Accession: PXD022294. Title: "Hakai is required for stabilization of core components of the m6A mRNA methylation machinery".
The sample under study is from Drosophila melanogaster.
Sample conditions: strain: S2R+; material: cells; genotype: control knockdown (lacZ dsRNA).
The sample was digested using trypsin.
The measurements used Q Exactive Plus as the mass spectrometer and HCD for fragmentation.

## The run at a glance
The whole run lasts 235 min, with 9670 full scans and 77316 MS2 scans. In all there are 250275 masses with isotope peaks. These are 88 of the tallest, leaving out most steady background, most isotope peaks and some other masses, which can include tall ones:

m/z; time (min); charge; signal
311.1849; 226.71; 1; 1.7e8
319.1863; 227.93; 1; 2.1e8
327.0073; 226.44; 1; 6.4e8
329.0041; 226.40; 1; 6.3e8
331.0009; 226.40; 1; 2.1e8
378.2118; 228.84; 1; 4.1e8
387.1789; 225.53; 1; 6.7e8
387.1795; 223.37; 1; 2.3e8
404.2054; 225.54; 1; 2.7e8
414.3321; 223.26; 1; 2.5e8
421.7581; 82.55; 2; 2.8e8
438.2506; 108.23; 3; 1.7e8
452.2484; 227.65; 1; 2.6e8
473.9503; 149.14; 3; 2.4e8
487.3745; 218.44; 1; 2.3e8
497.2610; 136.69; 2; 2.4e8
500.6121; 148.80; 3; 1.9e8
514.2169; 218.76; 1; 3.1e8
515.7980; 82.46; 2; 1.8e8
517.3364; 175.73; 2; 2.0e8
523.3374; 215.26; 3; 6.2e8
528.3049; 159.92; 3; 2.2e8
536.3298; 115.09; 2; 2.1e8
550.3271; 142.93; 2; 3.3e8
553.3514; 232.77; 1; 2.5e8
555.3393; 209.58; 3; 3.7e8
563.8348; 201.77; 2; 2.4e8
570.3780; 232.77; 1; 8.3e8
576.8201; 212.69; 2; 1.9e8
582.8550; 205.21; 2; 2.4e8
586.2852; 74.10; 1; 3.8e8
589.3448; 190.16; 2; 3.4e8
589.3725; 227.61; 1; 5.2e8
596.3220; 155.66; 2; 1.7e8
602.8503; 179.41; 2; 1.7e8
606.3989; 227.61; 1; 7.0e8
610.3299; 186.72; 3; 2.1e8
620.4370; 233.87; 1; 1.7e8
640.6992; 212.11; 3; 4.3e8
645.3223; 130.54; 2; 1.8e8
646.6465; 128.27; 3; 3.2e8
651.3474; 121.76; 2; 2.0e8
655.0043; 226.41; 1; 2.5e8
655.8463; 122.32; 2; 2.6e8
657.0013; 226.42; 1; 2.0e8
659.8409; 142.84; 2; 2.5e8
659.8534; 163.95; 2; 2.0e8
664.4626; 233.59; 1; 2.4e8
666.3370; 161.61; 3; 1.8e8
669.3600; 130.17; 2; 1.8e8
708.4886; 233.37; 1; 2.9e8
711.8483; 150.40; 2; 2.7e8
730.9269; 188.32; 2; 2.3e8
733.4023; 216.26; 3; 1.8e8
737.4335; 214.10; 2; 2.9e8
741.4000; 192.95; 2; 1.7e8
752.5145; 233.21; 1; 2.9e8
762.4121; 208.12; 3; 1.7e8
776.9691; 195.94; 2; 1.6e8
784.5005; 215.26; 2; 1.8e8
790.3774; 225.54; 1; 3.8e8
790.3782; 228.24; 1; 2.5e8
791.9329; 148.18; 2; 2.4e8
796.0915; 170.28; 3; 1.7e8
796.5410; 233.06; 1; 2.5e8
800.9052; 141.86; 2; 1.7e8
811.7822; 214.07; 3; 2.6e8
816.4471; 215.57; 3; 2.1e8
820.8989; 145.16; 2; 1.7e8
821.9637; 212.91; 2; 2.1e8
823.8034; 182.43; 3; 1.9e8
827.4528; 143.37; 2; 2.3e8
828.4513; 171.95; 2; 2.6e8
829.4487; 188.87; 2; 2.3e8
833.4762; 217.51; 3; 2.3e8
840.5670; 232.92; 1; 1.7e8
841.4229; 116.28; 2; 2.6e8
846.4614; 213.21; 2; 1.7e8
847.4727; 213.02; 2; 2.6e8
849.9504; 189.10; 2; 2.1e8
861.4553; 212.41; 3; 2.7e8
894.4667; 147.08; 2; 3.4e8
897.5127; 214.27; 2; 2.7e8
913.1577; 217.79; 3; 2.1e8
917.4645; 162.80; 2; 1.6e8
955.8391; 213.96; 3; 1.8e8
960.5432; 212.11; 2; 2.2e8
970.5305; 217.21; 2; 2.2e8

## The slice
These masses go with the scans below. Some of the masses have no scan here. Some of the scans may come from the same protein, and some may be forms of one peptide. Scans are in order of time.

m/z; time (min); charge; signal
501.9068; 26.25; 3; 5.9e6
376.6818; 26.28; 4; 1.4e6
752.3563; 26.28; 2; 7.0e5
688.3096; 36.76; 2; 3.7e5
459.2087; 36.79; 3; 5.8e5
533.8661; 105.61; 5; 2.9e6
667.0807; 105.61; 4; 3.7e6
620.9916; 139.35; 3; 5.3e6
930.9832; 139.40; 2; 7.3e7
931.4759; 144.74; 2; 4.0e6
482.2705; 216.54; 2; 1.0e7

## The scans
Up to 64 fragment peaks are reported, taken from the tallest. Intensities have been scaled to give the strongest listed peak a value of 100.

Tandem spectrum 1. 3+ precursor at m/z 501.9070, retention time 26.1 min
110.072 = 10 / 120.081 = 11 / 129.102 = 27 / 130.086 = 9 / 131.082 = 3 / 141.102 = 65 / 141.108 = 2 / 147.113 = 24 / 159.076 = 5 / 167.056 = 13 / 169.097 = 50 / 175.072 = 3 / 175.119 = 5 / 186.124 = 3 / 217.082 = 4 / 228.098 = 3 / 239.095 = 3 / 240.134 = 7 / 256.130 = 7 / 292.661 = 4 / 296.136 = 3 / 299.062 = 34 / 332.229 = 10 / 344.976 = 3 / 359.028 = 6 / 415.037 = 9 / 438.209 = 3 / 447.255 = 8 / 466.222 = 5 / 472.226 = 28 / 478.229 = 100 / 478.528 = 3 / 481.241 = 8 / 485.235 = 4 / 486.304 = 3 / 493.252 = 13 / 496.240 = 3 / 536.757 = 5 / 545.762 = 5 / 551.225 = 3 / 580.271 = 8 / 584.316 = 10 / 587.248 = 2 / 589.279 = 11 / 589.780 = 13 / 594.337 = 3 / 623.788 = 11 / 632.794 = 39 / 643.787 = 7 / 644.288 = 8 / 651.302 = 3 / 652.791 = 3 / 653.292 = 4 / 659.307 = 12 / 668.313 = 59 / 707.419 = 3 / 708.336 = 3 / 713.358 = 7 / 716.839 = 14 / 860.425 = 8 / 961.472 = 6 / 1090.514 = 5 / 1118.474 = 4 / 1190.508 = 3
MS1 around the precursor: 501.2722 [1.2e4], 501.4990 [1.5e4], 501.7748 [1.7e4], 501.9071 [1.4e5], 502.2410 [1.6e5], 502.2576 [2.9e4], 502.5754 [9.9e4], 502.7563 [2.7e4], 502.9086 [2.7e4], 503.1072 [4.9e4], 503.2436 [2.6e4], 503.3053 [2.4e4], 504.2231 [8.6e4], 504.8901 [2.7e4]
Top candidate: APASSETFEHDGKK
How sure: very strong, 99%
Source protein: Protein argonaute-2 (AGO2, Q9VUQ5)
Fragment annotation: 147.113 = y1, 332.229 = y3, 447.255 = y4, 584.316 = y5, 292.661 = y5²⁺, 713.358 = y6, 860.425 = y7, 961.472 = y8, 481.241 = y8²⁺, 1090.514 = y9, 545.762 = y9²⁺, 589.279 = y10²⁺, 632.794 = y11²⁺, 668.313 = y12²⁺, 716.839 = y13²⁺, 478.229 = y13³⁺, 169.097 = b2, 240.134 = b3, 644.288 = b7, 129.102 = y1-H2O, 130.086 = y1-NH3, 536.757 = y9-H2O²⁺, 580.271 = y10-H2O²⁺, 623.788 = y11-H2O²⁺, 659.307 = y12-H2O²⁺, 141.102 = a2, 131.082 = internal AS-CO, 159.076 = internal AS, 175.072 = internal SS, 186.124 = internal GK, 217.082 = internal SE, 256.130 = internal PAS, 438.209 = internal HDGK, 110.072 = imm H, 120.081 = imm F, 589.780 = y10²⁺ isotope

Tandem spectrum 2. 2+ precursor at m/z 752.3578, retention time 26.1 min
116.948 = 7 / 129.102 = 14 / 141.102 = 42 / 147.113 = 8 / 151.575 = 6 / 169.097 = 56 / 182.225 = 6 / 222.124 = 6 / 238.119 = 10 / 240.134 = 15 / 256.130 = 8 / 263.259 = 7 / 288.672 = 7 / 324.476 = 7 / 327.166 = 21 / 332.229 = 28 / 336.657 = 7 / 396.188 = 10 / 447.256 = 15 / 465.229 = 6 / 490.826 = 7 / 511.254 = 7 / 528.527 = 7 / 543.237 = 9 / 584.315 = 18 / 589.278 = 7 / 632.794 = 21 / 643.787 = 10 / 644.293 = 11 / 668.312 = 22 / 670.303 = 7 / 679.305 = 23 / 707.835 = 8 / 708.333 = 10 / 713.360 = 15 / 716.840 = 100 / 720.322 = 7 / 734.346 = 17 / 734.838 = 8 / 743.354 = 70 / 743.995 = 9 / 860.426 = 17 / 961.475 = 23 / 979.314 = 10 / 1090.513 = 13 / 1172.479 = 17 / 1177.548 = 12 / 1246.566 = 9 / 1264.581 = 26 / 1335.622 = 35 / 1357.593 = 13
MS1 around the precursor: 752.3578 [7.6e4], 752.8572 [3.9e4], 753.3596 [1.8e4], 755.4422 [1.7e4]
The same neutral mass as scan 1, at another charge and at about the same time. Recurring here: scan 1's y6, y7, y8, y9, y10²⁺, y11²⁺, y12²⁺ and y13²⁺.
Top candidate: APASSETFEHDGKK
How sure: very strong, 99%
Source protein: Protein argonaute-2 (AGO2, Q9VUQ5)
Fragment annotation: 147.113 = y1, 332.229 = y3, 447.256 = y4, 584.315 = y5, 713.360 = y6, 860.426 = y7, 961.475 = y8, 1090.513 = y9, 1177.548 = y10, 589.278 = y10²⁺, 1264.581 = y11, 632.794 = y11²⁺, 1335.622 = y12, 668.312 = y12²⁺, 716.840 = y13²⁺, 169.097 = b2, 240.134 = b3, 327.166 = b4, 543.237 = b6, 644.293 = b7, 1172.479 = b11, 1357.593 = b13, 679.305 = b13²⁺, 129.102 = y1-H2O, 1246.566 = y11-H2O, 707.835 = y13-H2O²⁺, 708.333 = y13-NH3²⁺, 222.124 = b3-H2O, 396.188 = b5-H2O, 670.303 = b13-H2O²⁺, 141.102 = a2, 743.354 = precursor-H2O²⁺, 238.119 = internal PAS-H2O, 256.130 = internal PAS

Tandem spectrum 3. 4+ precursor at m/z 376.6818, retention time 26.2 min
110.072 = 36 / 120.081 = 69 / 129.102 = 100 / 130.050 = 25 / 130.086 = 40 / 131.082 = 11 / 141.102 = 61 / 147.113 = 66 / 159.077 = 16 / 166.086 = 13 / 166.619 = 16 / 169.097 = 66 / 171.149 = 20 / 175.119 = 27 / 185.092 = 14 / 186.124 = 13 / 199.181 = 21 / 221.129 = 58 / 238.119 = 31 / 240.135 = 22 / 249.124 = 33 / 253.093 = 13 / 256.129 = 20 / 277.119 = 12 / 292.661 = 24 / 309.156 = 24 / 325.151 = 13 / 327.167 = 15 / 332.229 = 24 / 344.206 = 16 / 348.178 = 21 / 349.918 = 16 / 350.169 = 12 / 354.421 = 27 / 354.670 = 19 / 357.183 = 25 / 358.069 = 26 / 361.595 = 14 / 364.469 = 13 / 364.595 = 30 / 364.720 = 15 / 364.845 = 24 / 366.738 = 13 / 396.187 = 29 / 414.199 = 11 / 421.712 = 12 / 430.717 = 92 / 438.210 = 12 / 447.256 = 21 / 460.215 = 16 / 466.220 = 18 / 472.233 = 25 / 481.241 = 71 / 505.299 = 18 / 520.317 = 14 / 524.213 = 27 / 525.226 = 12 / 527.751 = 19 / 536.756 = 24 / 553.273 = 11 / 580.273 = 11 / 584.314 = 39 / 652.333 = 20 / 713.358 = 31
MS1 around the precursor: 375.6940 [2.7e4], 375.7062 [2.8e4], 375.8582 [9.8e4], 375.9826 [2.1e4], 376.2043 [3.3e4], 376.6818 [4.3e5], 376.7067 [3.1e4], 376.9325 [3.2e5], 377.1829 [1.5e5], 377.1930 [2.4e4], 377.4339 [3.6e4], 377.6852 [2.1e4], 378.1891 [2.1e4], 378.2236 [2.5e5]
The same neutral mass as scan 1, in a different charge state and at about the same time. Recurring here: that scan's b3, y1, y3, y4, y5, y5²⁺, y6 and y8²⁺.
Top candidate: APASSETFEHDGKK
How sure: very strong, 99%
Source protein: Protein argonaute-2 (AGO2, Q9VUQ5)
Fragment annotation: 147.113 = y1, 332.229 = y3, 166.619 = y3²⁺, 447.256 = y4, 584.314 = y5, 292.661 = y5²⁺, 713.358 = y6, 357.183 = y6²⁺, 430.717 = y7²⁺, 481.241 = y8²⁺, 169.097 = b2, 240.135 = b3, 327.167 = b4, 414.199 = b5, 129.102 = y1-H2O, 130.086 = y1-NH3, 348.178 = y6-H2O²⁺, 421.712 = y7-H2O²⁺, 472.233 = y8-H2O²⁺, 536.756 = y9-H2O²⁺, 580.273 = y10-H2O²⁺, 309.156 = b4-H2O, 396.187 = b5-H2O, 525.226 = b6-H2O, 141.102 = a2, 131.082 = internal AS-CO, 159.077 = internal AS, 186.124 = internal GK, 221.129 = internal TF-CO, 238.119 = internal PAS-H2O, 249.124 = internal TF, 253.093 = internal HD, 256.129 = internal PAS, 277.119 = internal FE, 438.210 = internal HDGK, 110.072 = imm H, 120.081 = imm F

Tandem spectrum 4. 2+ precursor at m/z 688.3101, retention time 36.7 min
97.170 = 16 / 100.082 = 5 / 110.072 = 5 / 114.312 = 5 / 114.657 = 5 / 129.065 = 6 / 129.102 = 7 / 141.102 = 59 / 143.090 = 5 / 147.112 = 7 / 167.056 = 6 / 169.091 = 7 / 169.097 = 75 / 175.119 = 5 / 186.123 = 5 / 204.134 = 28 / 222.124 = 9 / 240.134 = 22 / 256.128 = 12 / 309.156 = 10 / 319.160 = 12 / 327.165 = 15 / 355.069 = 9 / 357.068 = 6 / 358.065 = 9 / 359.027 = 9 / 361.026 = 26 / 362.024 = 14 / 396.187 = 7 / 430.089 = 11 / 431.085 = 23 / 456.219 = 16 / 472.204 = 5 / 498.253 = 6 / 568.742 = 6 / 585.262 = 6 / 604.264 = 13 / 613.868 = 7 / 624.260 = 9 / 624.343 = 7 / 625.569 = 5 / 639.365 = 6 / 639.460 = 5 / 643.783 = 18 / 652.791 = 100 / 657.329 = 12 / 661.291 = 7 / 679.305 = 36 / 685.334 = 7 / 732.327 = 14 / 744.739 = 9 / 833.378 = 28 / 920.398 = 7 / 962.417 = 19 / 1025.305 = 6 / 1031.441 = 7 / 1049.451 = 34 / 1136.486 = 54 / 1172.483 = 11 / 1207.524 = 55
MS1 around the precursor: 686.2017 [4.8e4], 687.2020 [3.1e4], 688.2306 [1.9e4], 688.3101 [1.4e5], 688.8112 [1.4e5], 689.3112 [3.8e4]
Relative to scan 3, this peptide measures about 128.09 Da lighter. The peaks in common include that scan's b2, b3, b4 and y1. Shifted by that mass: scan 3's y3 to 204.134 (y2 here), y4 to 319.160 (y3 here), y5 to 456.219 (y4 here), y6 to 585.262 (y5 here).
Top candidate: APASSETFEHDGK
How sure: very strong, 99%
Source protein: Protein argonaute-2 (AGO2, Q9VUQ5)
Fragment annotation: 147.112 = y1, 204.134 = y2, 319.160 = y3, 456.219 = y4, 585.262 = y5, 732.327 = y6, 833.378 = y7, 962.417 = y8, 1049.451 = y9, 1136.486 = y10, 568.742 = y10²⁺, 1207.524 = y11, 604.264 = y11²⁺, 652.791 = y12²⁺, 169.097 = b2, 240.134 = b3, 327.165 = b4, 920.398 = b9, 1172.483 = b11, 129.102 = y1-H2O, 186.123 = y2-H2O, 1031.441 = y9-H2O, 643.783 = y12-H2O²⁺, 222.124 = b3-H2O, 309.156 = b4-H2O, 396.187 = b5-H2O, 141.102 = a2, 679.305 = precursor-H2O²⁺, 256.128 = internal PAS, 472.204 = internal PASSE, 110.072 = imm H

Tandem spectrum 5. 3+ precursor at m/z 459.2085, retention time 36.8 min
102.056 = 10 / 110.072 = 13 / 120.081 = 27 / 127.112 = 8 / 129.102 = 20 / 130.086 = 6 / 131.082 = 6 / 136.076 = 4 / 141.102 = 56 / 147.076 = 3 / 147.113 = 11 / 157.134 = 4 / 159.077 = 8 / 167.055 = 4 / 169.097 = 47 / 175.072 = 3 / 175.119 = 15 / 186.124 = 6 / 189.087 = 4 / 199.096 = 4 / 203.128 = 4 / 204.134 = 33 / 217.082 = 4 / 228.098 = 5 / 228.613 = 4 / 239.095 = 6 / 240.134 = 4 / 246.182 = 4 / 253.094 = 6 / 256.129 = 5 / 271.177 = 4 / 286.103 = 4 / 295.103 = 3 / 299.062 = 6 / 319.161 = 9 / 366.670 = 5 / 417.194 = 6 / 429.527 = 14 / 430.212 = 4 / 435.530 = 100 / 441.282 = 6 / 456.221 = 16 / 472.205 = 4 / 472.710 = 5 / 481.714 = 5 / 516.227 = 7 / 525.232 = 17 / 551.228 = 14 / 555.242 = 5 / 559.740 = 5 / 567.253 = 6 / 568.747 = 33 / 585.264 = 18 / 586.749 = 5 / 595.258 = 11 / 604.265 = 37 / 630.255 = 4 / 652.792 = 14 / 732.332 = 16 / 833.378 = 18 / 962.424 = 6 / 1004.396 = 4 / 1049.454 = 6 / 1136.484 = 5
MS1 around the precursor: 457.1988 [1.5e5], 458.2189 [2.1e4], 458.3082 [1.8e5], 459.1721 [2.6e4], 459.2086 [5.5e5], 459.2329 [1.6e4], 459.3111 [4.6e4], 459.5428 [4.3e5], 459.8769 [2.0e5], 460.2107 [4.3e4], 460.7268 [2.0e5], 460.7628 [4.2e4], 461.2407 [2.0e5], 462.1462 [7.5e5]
The same neutral mass as scan 4, in a different charge state and at about the same time. The peaks in common include scan 4's y6, y7, y8, y9, y10, y10²⁺, y11²⁺ and y12²⁺.
Top candidate: APASSETFEHDGK
How sure: very strong, 99%
Source protein: Protein argonaute-2 (AGO2, Q9VUQ5)
Fragment annotation: 147.113 = y1, 204.134 = y2, 319.161 = y3, 456.221 = y4, 228.613 = y4²⁺, 585.264 = y5, 732.332 = y6, 366.670 = y6²⁺, 833.378 = y7, 417.194 = y7²⁺, 962.424 = y8, 481.714 = y8²⁺, 1049.454 = y9, 525.232 = y9²⁺, 1136.484 = y10, 568.747 = y10²⁺, 604.265 = y11²⁺, 652.792 = y12²⁺, 435.530 = y12³⁺, 169.097 = b2, 240.134 = b3, 586.749 = b11²⁺, 129.102 = y1-H2O, 130.086 = y1-NH3, 186.124 = y2-H2O, 567.253 = y5-H2O, 472.710 = y8-H2O²⁺, 516.227 = y9-H2O²⁺, 559.740 = y10-H2O²⁺, 595.258 = y11-H2O²⁺, 141.102 = a2, 131.082 = internal AS-CO, 147.076 = internal SS-CO, 159.077 = internal AS, 175.072 = internal SS, 189.087 = internal SE-CO, 217.082 = internal SE, 253.094 = internal HD, 256.129 = internal PAS, 472.205 = internal PASSE, 102.056 = imm E, 110.072 = imm H, 120.081 = imm F

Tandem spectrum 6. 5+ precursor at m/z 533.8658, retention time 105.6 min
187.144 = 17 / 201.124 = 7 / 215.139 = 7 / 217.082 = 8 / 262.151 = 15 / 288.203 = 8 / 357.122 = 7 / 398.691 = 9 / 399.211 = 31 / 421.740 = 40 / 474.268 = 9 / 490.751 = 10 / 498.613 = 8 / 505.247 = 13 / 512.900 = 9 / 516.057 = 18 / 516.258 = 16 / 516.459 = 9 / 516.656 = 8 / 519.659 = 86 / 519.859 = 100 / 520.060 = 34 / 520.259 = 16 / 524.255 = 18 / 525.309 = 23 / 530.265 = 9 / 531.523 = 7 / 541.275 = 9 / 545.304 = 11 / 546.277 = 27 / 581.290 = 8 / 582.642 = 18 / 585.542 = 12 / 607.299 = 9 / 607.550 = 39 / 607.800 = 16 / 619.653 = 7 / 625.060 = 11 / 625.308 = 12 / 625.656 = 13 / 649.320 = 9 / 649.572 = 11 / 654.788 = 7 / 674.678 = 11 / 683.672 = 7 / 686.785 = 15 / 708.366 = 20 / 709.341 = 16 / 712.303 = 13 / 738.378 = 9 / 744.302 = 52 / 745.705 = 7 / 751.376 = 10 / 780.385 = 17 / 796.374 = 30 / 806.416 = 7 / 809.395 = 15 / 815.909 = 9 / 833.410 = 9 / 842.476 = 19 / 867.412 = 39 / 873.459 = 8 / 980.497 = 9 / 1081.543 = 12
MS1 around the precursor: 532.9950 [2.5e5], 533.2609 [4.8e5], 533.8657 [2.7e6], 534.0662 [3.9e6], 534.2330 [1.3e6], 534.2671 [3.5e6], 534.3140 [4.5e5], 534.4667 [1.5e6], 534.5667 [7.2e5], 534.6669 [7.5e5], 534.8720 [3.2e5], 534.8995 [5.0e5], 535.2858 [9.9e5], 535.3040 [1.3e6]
Top candidate: APASSETFEHDGKKVTIASYFHSR
How sure: very strong, 99%
Source protein: Protein argonaute-2 (AGO2, Q9VUQ5)
Fragment annotation: 262.151 = y2, 399.211 = y3, 546.277 = y4, 709.341 = y5, 796.374 = y6, 398.691 = y6²⁺, 867.412 = y7, 980.497 = y8, 490.751 = y8²⁺, 1081.543 = y9, 541.275 = y9²⁺, 498.613 = y13³⁺, 873.459 = y15²⁺, 582.642 = y15³⁺, 625.656 = y16³⁺, 674.678 = y17³⁺, 708.366 = y18³⁺, 751.376 = y19³⁺, 780.385 = y20³⁺, 809.395 = y21³⁺, 519.659 = y23⁵⁺, 530.265 = precursor-H2O⁵⁺, 519.859 = y23⁵⁺ isotope, 520.060 = y23⁵⁺ 2nd isotope, 520.259 = y23⁵⁺ 3rd isotope

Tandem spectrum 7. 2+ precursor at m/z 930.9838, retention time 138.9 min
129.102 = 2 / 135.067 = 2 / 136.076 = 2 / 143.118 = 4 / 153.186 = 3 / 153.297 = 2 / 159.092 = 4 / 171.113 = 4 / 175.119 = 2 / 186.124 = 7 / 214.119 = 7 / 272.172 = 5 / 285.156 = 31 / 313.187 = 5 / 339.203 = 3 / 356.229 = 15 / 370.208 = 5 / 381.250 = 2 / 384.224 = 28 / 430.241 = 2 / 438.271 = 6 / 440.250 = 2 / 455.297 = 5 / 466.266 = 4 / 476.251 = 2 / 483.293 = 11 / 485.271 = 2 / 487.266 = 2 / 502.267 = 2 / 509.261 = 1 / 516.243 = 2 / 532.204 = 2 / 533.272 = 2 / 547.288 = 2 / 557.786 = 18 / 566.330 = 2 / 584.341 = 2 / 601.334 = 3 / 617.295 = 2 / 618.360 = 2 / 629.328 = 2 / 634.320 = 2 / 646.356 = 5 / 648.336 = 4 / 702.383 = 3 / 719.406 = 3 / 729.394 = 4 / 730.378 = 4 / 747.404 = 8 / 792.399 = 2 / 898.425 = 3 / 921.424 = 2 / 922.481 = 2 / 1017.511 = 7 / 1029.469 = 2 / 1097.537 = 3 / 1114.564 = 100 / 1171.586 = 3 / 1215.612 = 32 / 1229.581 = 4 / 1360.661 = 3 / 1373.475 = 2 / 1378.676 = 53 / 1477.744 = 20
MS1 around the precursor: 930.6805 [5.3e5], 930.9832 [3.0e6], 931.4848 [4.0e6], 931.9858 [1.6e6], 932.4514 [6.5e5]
Top candidate: GINVVYTPPQSFQSAPR
How sure: very strong, 99%
Source protein: Protein argonaute-2 (AGO2, Q9VUQ5)
Fragment annotation: 175.119 = y1, 272.172 = y2, 430.241 = y4, 792.399 = y7, 1017.511 = y9, 509.261 = y9²⁺, 1114.564 = y10, 557.786 = y10²⁺, 1215.612 = y11, 1378.676 = y12, 1477.744 = y13, 171.113 = b2, 285.156 = b3, 384.224 = b4, 483.293 = b5, 646.356 = b6, 747.404 = b7, 1097.537 = y10-NH3, 1360.661 = y12-H2O, 466.266 = b5-NH3, 629.328 = b6-NH3, 729.394 = b7-H2O, 730.378 = b7-NH3, 143.118 = a2, 356.229 = a4, 455.297 = a5, 618.360 = a6, 719.406 = a7, 186.124 = internal NV-CO, 214.119 = internal NV, 313.187 = internal NVV, 476.251 = internal NVVY, 136.076 = imm Y

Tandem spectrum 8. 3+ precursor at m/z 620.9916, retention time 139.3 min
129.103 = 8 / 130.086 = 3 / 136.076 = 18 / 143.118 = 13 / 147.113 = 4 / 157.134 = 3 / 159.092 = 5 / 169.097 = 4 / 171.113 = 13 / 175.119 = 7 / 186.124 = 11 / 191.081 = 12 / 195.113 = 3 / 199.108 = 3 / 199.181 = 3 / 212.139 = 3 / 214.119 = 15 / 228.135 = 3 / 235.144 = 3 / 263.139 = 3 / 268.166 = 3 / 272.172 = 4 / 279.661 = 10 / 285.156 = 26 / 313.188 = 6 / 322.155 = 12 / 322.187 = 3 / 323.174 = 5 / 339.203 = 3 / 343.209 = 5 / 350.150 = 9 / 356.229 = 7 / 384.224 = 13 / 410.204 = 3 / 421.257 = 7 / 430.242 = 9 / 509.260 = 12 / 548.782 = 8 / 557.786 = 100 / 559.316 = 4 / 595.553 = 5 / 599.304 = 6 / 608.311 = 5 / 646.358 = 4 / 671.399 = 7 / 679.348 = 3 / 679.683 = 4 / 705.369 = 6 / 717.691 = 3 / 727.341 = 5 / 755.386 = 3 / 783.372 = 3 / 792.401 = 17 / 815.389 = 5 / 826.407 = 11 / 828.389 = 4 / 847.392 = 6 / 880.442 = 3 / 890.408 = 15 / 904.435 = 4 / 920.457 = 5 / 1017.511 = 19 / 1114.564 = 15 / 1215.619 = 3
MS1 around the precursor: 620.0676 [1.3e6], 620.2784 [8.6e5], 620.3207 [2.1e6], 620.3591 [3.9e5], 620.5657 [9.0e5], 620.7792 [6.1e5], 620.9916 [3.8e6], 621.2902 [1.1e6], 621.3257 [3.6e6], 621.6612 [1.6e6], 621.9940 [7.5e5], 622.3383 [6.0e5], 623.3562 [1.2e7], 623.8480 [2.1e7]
Same neutral mass as scan 7, at another charge and at about the same time. Recurring here: that scan's y2, y4, y7, y9, y9²⁺, y10, y10²⁺ and y11.
Top candidate: GINVVYTPPQSFQSAPR
How sure: very strong, 99%
Source protein: Protein argonaute-2 (AGO2, Q9VUQ5)
Fragment annotation: 175.119 = y1, 272.172 = y2, 343.209 = y3, 430.242 = y4, 705.369 = y6, 792.401 = y7, 920.457 = y8, 1017.511 = y9, 509.260 = y9²⁺, 1114.564 = y10, 557.786 = y10²⁺, 1215.619 = y11, 608.311 = y11²⁺, 171.113 = b2, 285.156 = b3, 384.224 = b4, 646.358 = b6, 548.782 = y10-H2O²⁺, 599.304 = y11-H2O²⁺, 143.118 = a2, 356.229 = a4, 169.097 = internal AP, 186.124 = internal NV-CO, 195.113 = internal PP, 199.108 = internal TP, 214.119 = internal NV, 228.135 = internal IN, 235.144 = internal VY-CO, 263.139 = internal VY, 313.188 = internal NVV, 323.174 = internal PPQ, 410.204 = internal PPQS, 136.076 = imm Y

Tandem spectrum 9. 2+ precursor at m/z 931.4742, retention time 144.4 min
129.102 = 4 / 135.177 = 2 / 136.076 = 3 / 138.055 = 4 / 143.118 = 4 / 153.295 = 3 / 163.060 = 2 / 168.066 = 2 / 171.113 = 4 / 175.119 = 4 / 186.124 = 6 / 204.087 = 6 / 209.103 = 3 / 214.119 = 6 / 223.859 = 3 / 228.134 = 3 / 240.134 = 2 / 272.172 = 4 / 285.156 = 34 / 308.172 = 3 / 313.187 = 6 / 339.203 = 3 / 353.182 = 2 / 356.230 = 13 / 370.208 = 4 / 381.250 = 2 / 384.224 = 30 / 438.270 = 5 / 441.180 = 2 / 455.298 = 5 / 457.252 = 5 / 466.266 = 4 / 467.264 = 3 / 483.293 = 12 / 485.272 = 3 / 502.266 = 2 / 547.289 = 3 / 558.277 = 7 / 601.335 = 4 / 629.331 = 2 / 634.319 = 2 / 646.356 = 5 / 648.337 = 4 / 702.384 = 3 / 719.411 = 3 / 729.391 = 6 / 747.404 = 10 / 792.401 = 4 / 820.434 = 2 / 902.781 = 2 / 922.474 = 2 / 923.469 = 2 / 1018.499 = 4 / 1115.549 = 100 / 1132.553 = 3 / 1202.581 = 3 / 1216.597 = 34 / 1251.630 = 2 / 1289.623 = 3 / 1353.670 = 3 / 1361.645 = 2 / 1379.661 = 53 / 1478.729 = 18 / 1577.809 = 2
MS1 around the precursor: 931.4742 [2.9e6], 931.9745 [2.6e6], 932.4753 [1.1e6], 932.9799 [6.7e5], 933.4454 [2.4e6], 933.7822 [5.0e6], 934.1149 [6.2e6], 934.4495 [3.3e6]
Compared with scan 7, the neutral mass is about 0.98 Da heavier. Shared peaks include that scan's b3, b4, b5, b6, b7, y1, y2 and y7. Shifted by that mass, divided by the ion's charge: that scan's y9 to 1018.499, y10 to 1115.549, y10²⁺ to 558.277, y11 to 1216.597, y12 to 1379.661.
Top candidate: GINVVYTPPQ(+0.98)SFQSAPR
How sure: strong, 95%
Source protein: Protein argonaute-2 (AGO2, Q9VUQ5)
Fragment annotation: 175.119 = y1, 272.172 = y2, 792.401 = y7, 1018.499 = y9, 1115.549 = y10, 558.277 = y10²⁺, 1216.597 = y11, 1379.661 = y12, 1478.729 = y13, 1577.809 = y14, 171.113 = b2, 285.156 = b3, 384.224 = b4, 483.293 = b5, 646.356 = b6, 747.404 = b7, 1361.645 = y12-H2O, 466.266 = b5-NH3, 629.331 = b6-NH3, 729.391 = b7-H2O, 143.118 = a2, 356.230 = a4, 455.298 = a5, 719.411 = a7, 922.474 = precursor-H2O²⁺, 186.124 = internal NV-CO, 214.119 = internal NV, 228.134 = internal IN, 313.187 = internal NVV, 136.076 = imm Y

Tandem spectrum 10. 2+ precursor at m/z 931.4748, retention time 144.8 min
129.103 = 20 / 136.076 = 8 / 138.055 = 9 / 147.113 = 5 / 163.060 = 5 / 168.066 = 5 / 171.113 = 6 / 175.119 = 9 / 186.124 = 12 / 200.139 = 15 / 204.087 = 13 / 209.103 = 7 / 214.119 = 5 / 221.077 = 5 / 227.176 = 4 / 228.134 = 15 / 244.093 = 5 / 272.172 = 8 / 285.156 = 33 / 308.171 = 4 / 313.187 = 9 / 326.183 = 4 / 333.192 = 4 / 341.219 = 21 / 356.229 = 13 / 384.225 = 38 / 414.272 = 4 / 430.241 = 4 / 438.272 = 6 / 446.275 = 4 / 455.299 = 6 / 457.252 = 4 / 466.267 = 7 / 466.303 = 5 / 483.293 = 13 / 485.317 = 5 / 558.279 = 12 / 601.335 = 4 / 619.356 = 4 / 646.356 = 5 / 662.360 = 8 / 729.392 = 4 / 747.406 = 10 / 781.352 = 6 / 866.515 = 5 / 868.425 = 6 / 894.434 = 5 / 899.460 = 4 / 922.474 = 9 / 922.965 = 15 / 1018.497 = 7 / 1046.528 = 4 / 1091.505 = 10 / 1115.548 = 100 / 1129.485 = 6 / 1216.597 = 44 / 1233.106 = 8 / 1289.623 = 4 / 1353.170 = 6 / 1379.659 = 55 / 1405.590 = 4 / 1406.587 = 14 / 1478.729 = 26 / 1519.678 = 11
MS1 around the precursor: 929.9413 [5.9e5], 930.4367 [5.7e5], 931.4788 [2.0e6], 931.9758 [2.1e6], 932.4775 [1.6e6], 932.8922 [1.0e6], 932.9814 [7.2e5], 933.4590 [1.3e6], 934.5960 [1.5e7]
Same precursor as scan 9 and at about the same time. A modification may sit on another residue here, which would move the fragments between the two sites. The peaks in common include that scan's y1, y2, y9, y10, y10²⁺, y11, y12 and y13.
Top candidate: GINVVYTPPQSFQ(+0.98)SAPR
How sure: weak, 55%
Could also be: GINVVYTPPQ(+0.98)SFQSAPR [weak, 45%]
These differ only in where the modification sits.
Source protein: Protein argonaute-2 (AGO2, Q9VUQ5)
Fragment annotation (best match): 175.119 = y1, 272.172 = y2, 430.241 = y4, 1018.497 = y9, 1115.548 = y10, 558.279 = y10²⁺, 1216.597 = y11, 1379.659 = y12, 1478.729 = y13, 171.113 = b2, 285.156 = b3, 384.225 = b4, 483.293 = b5, 646.356 = b6, 747.406 = b7, 326.183 = y3-NH3, 466.267 = b5-NH3, 729.392 = b7-H2O, 356.229 = a4, 455.299 = a5, 922.474 = precursor-H2O²⁺, 922.965 = precursor-NH3²⁺, 186.124 = internal NV-CO, 200.139 = internal IN-CO, 214.119 = internal NV, 228.134 = internal IN, 313.187 = internal NVV, 136.076 = imm Y

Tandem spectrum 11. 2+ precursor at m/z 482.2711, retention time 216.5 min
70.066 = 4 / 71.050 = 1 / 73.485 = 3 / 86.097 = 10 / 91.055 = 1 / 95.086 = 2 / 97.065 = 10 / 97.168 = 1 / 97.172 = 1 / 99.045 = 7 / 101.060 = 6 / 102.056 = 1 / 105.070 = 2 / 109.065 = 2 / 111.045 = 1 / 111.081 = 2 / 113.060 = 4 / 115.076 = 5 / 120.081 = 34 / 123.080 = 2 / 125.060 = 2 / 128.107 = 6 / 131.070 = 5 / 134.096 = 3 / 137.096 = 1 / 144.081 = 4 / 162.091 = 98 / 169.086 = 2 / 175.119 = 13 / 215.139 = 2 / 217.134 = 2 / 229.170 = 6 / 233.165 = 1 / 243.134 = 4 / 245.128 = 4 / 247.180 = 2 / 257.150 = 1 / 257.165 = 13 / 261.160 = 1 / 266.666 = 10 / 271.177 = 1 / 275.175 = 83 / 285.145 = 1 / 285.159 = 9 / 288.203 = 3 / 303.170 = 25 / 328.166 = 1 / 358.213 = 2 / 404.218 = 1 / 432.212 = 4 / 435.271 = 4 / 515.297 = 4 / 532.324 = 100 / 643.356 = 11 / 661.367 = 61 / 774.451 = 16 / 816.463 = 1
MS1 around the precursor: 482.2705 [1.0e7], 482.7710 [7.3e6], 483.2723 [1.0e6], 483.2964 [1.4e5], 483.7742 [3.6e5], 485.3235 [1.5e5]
Top candidate: (+42.01)-FLEPFLR
How sure: strong, 85%
Could also be: something unlisted [very weak, 15%]
Source protein: Protein argonaute-2 (AGO2, Q9VUQ5)
Fragment annotation: 175.119 = y1, 288.203 = y2, 435.271 = y3, 532.324 = y4, 266.666 = y4²⁺, 661.367 = y5, 774.451 = y6, 303.170 = b2, 432.212 = b3, 271.177 = y2-NH3, 515.297 = y4-NH3, 643.356 = y5-H2O, 285.159 = b2-H2O, 162.091 = a1, 275.175 = a2, 404.218 = a3, 215.139 = internal LE-CO, 217.134 = internal PF-CO, 233.165 = internal FL-CO, 243.134 = internal LE, 245.128 = internal PF, 261.160 = internal FL, 358.213 = internal PFL, 70.066 = imm P, 86.097 = imm L/I, 102.056 = imm E, 120.081 = imm F

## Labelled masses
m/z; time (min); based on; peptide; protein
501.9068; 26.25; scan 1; APASSETFEHDGKK; AGO2
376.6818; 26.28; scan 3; APASSETFEHDGKK; AGO2
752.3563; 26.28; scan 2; APASSETFEHDGKK; AGO2
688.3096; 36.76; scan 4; APASSETFEHDGK; AGO2
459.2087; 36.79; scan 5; APASSETFEHDGK; AGO2
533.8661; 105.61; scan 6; APASSETFEHDGKKVTIASYFHSR; AGO2
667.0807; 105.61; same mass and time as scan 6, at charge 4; APASSETFEHDGKKVTIASYFHSR; AGO2
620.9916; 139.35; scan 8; GINVVYTPPQSFQSAPR; AGO2
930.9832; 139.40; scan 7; GINVVYTPPQSFQSAPR; AGO2
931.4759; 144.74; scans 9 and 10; GINVVYTPPQ(+0.98)SFQSAPR; AGO2
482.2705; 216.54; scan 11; (+42.01)-FLEPFLR; AGO2

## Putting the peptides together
- Scans 1, 2, 3, 4, 5, 6, 7, 8, 9, 10 and 11: 5 peptides of Protein argonaute-2 (AGO2, Q9VUQ5). These scans cover residues 629-652 and 662-685 of its 1214 residues.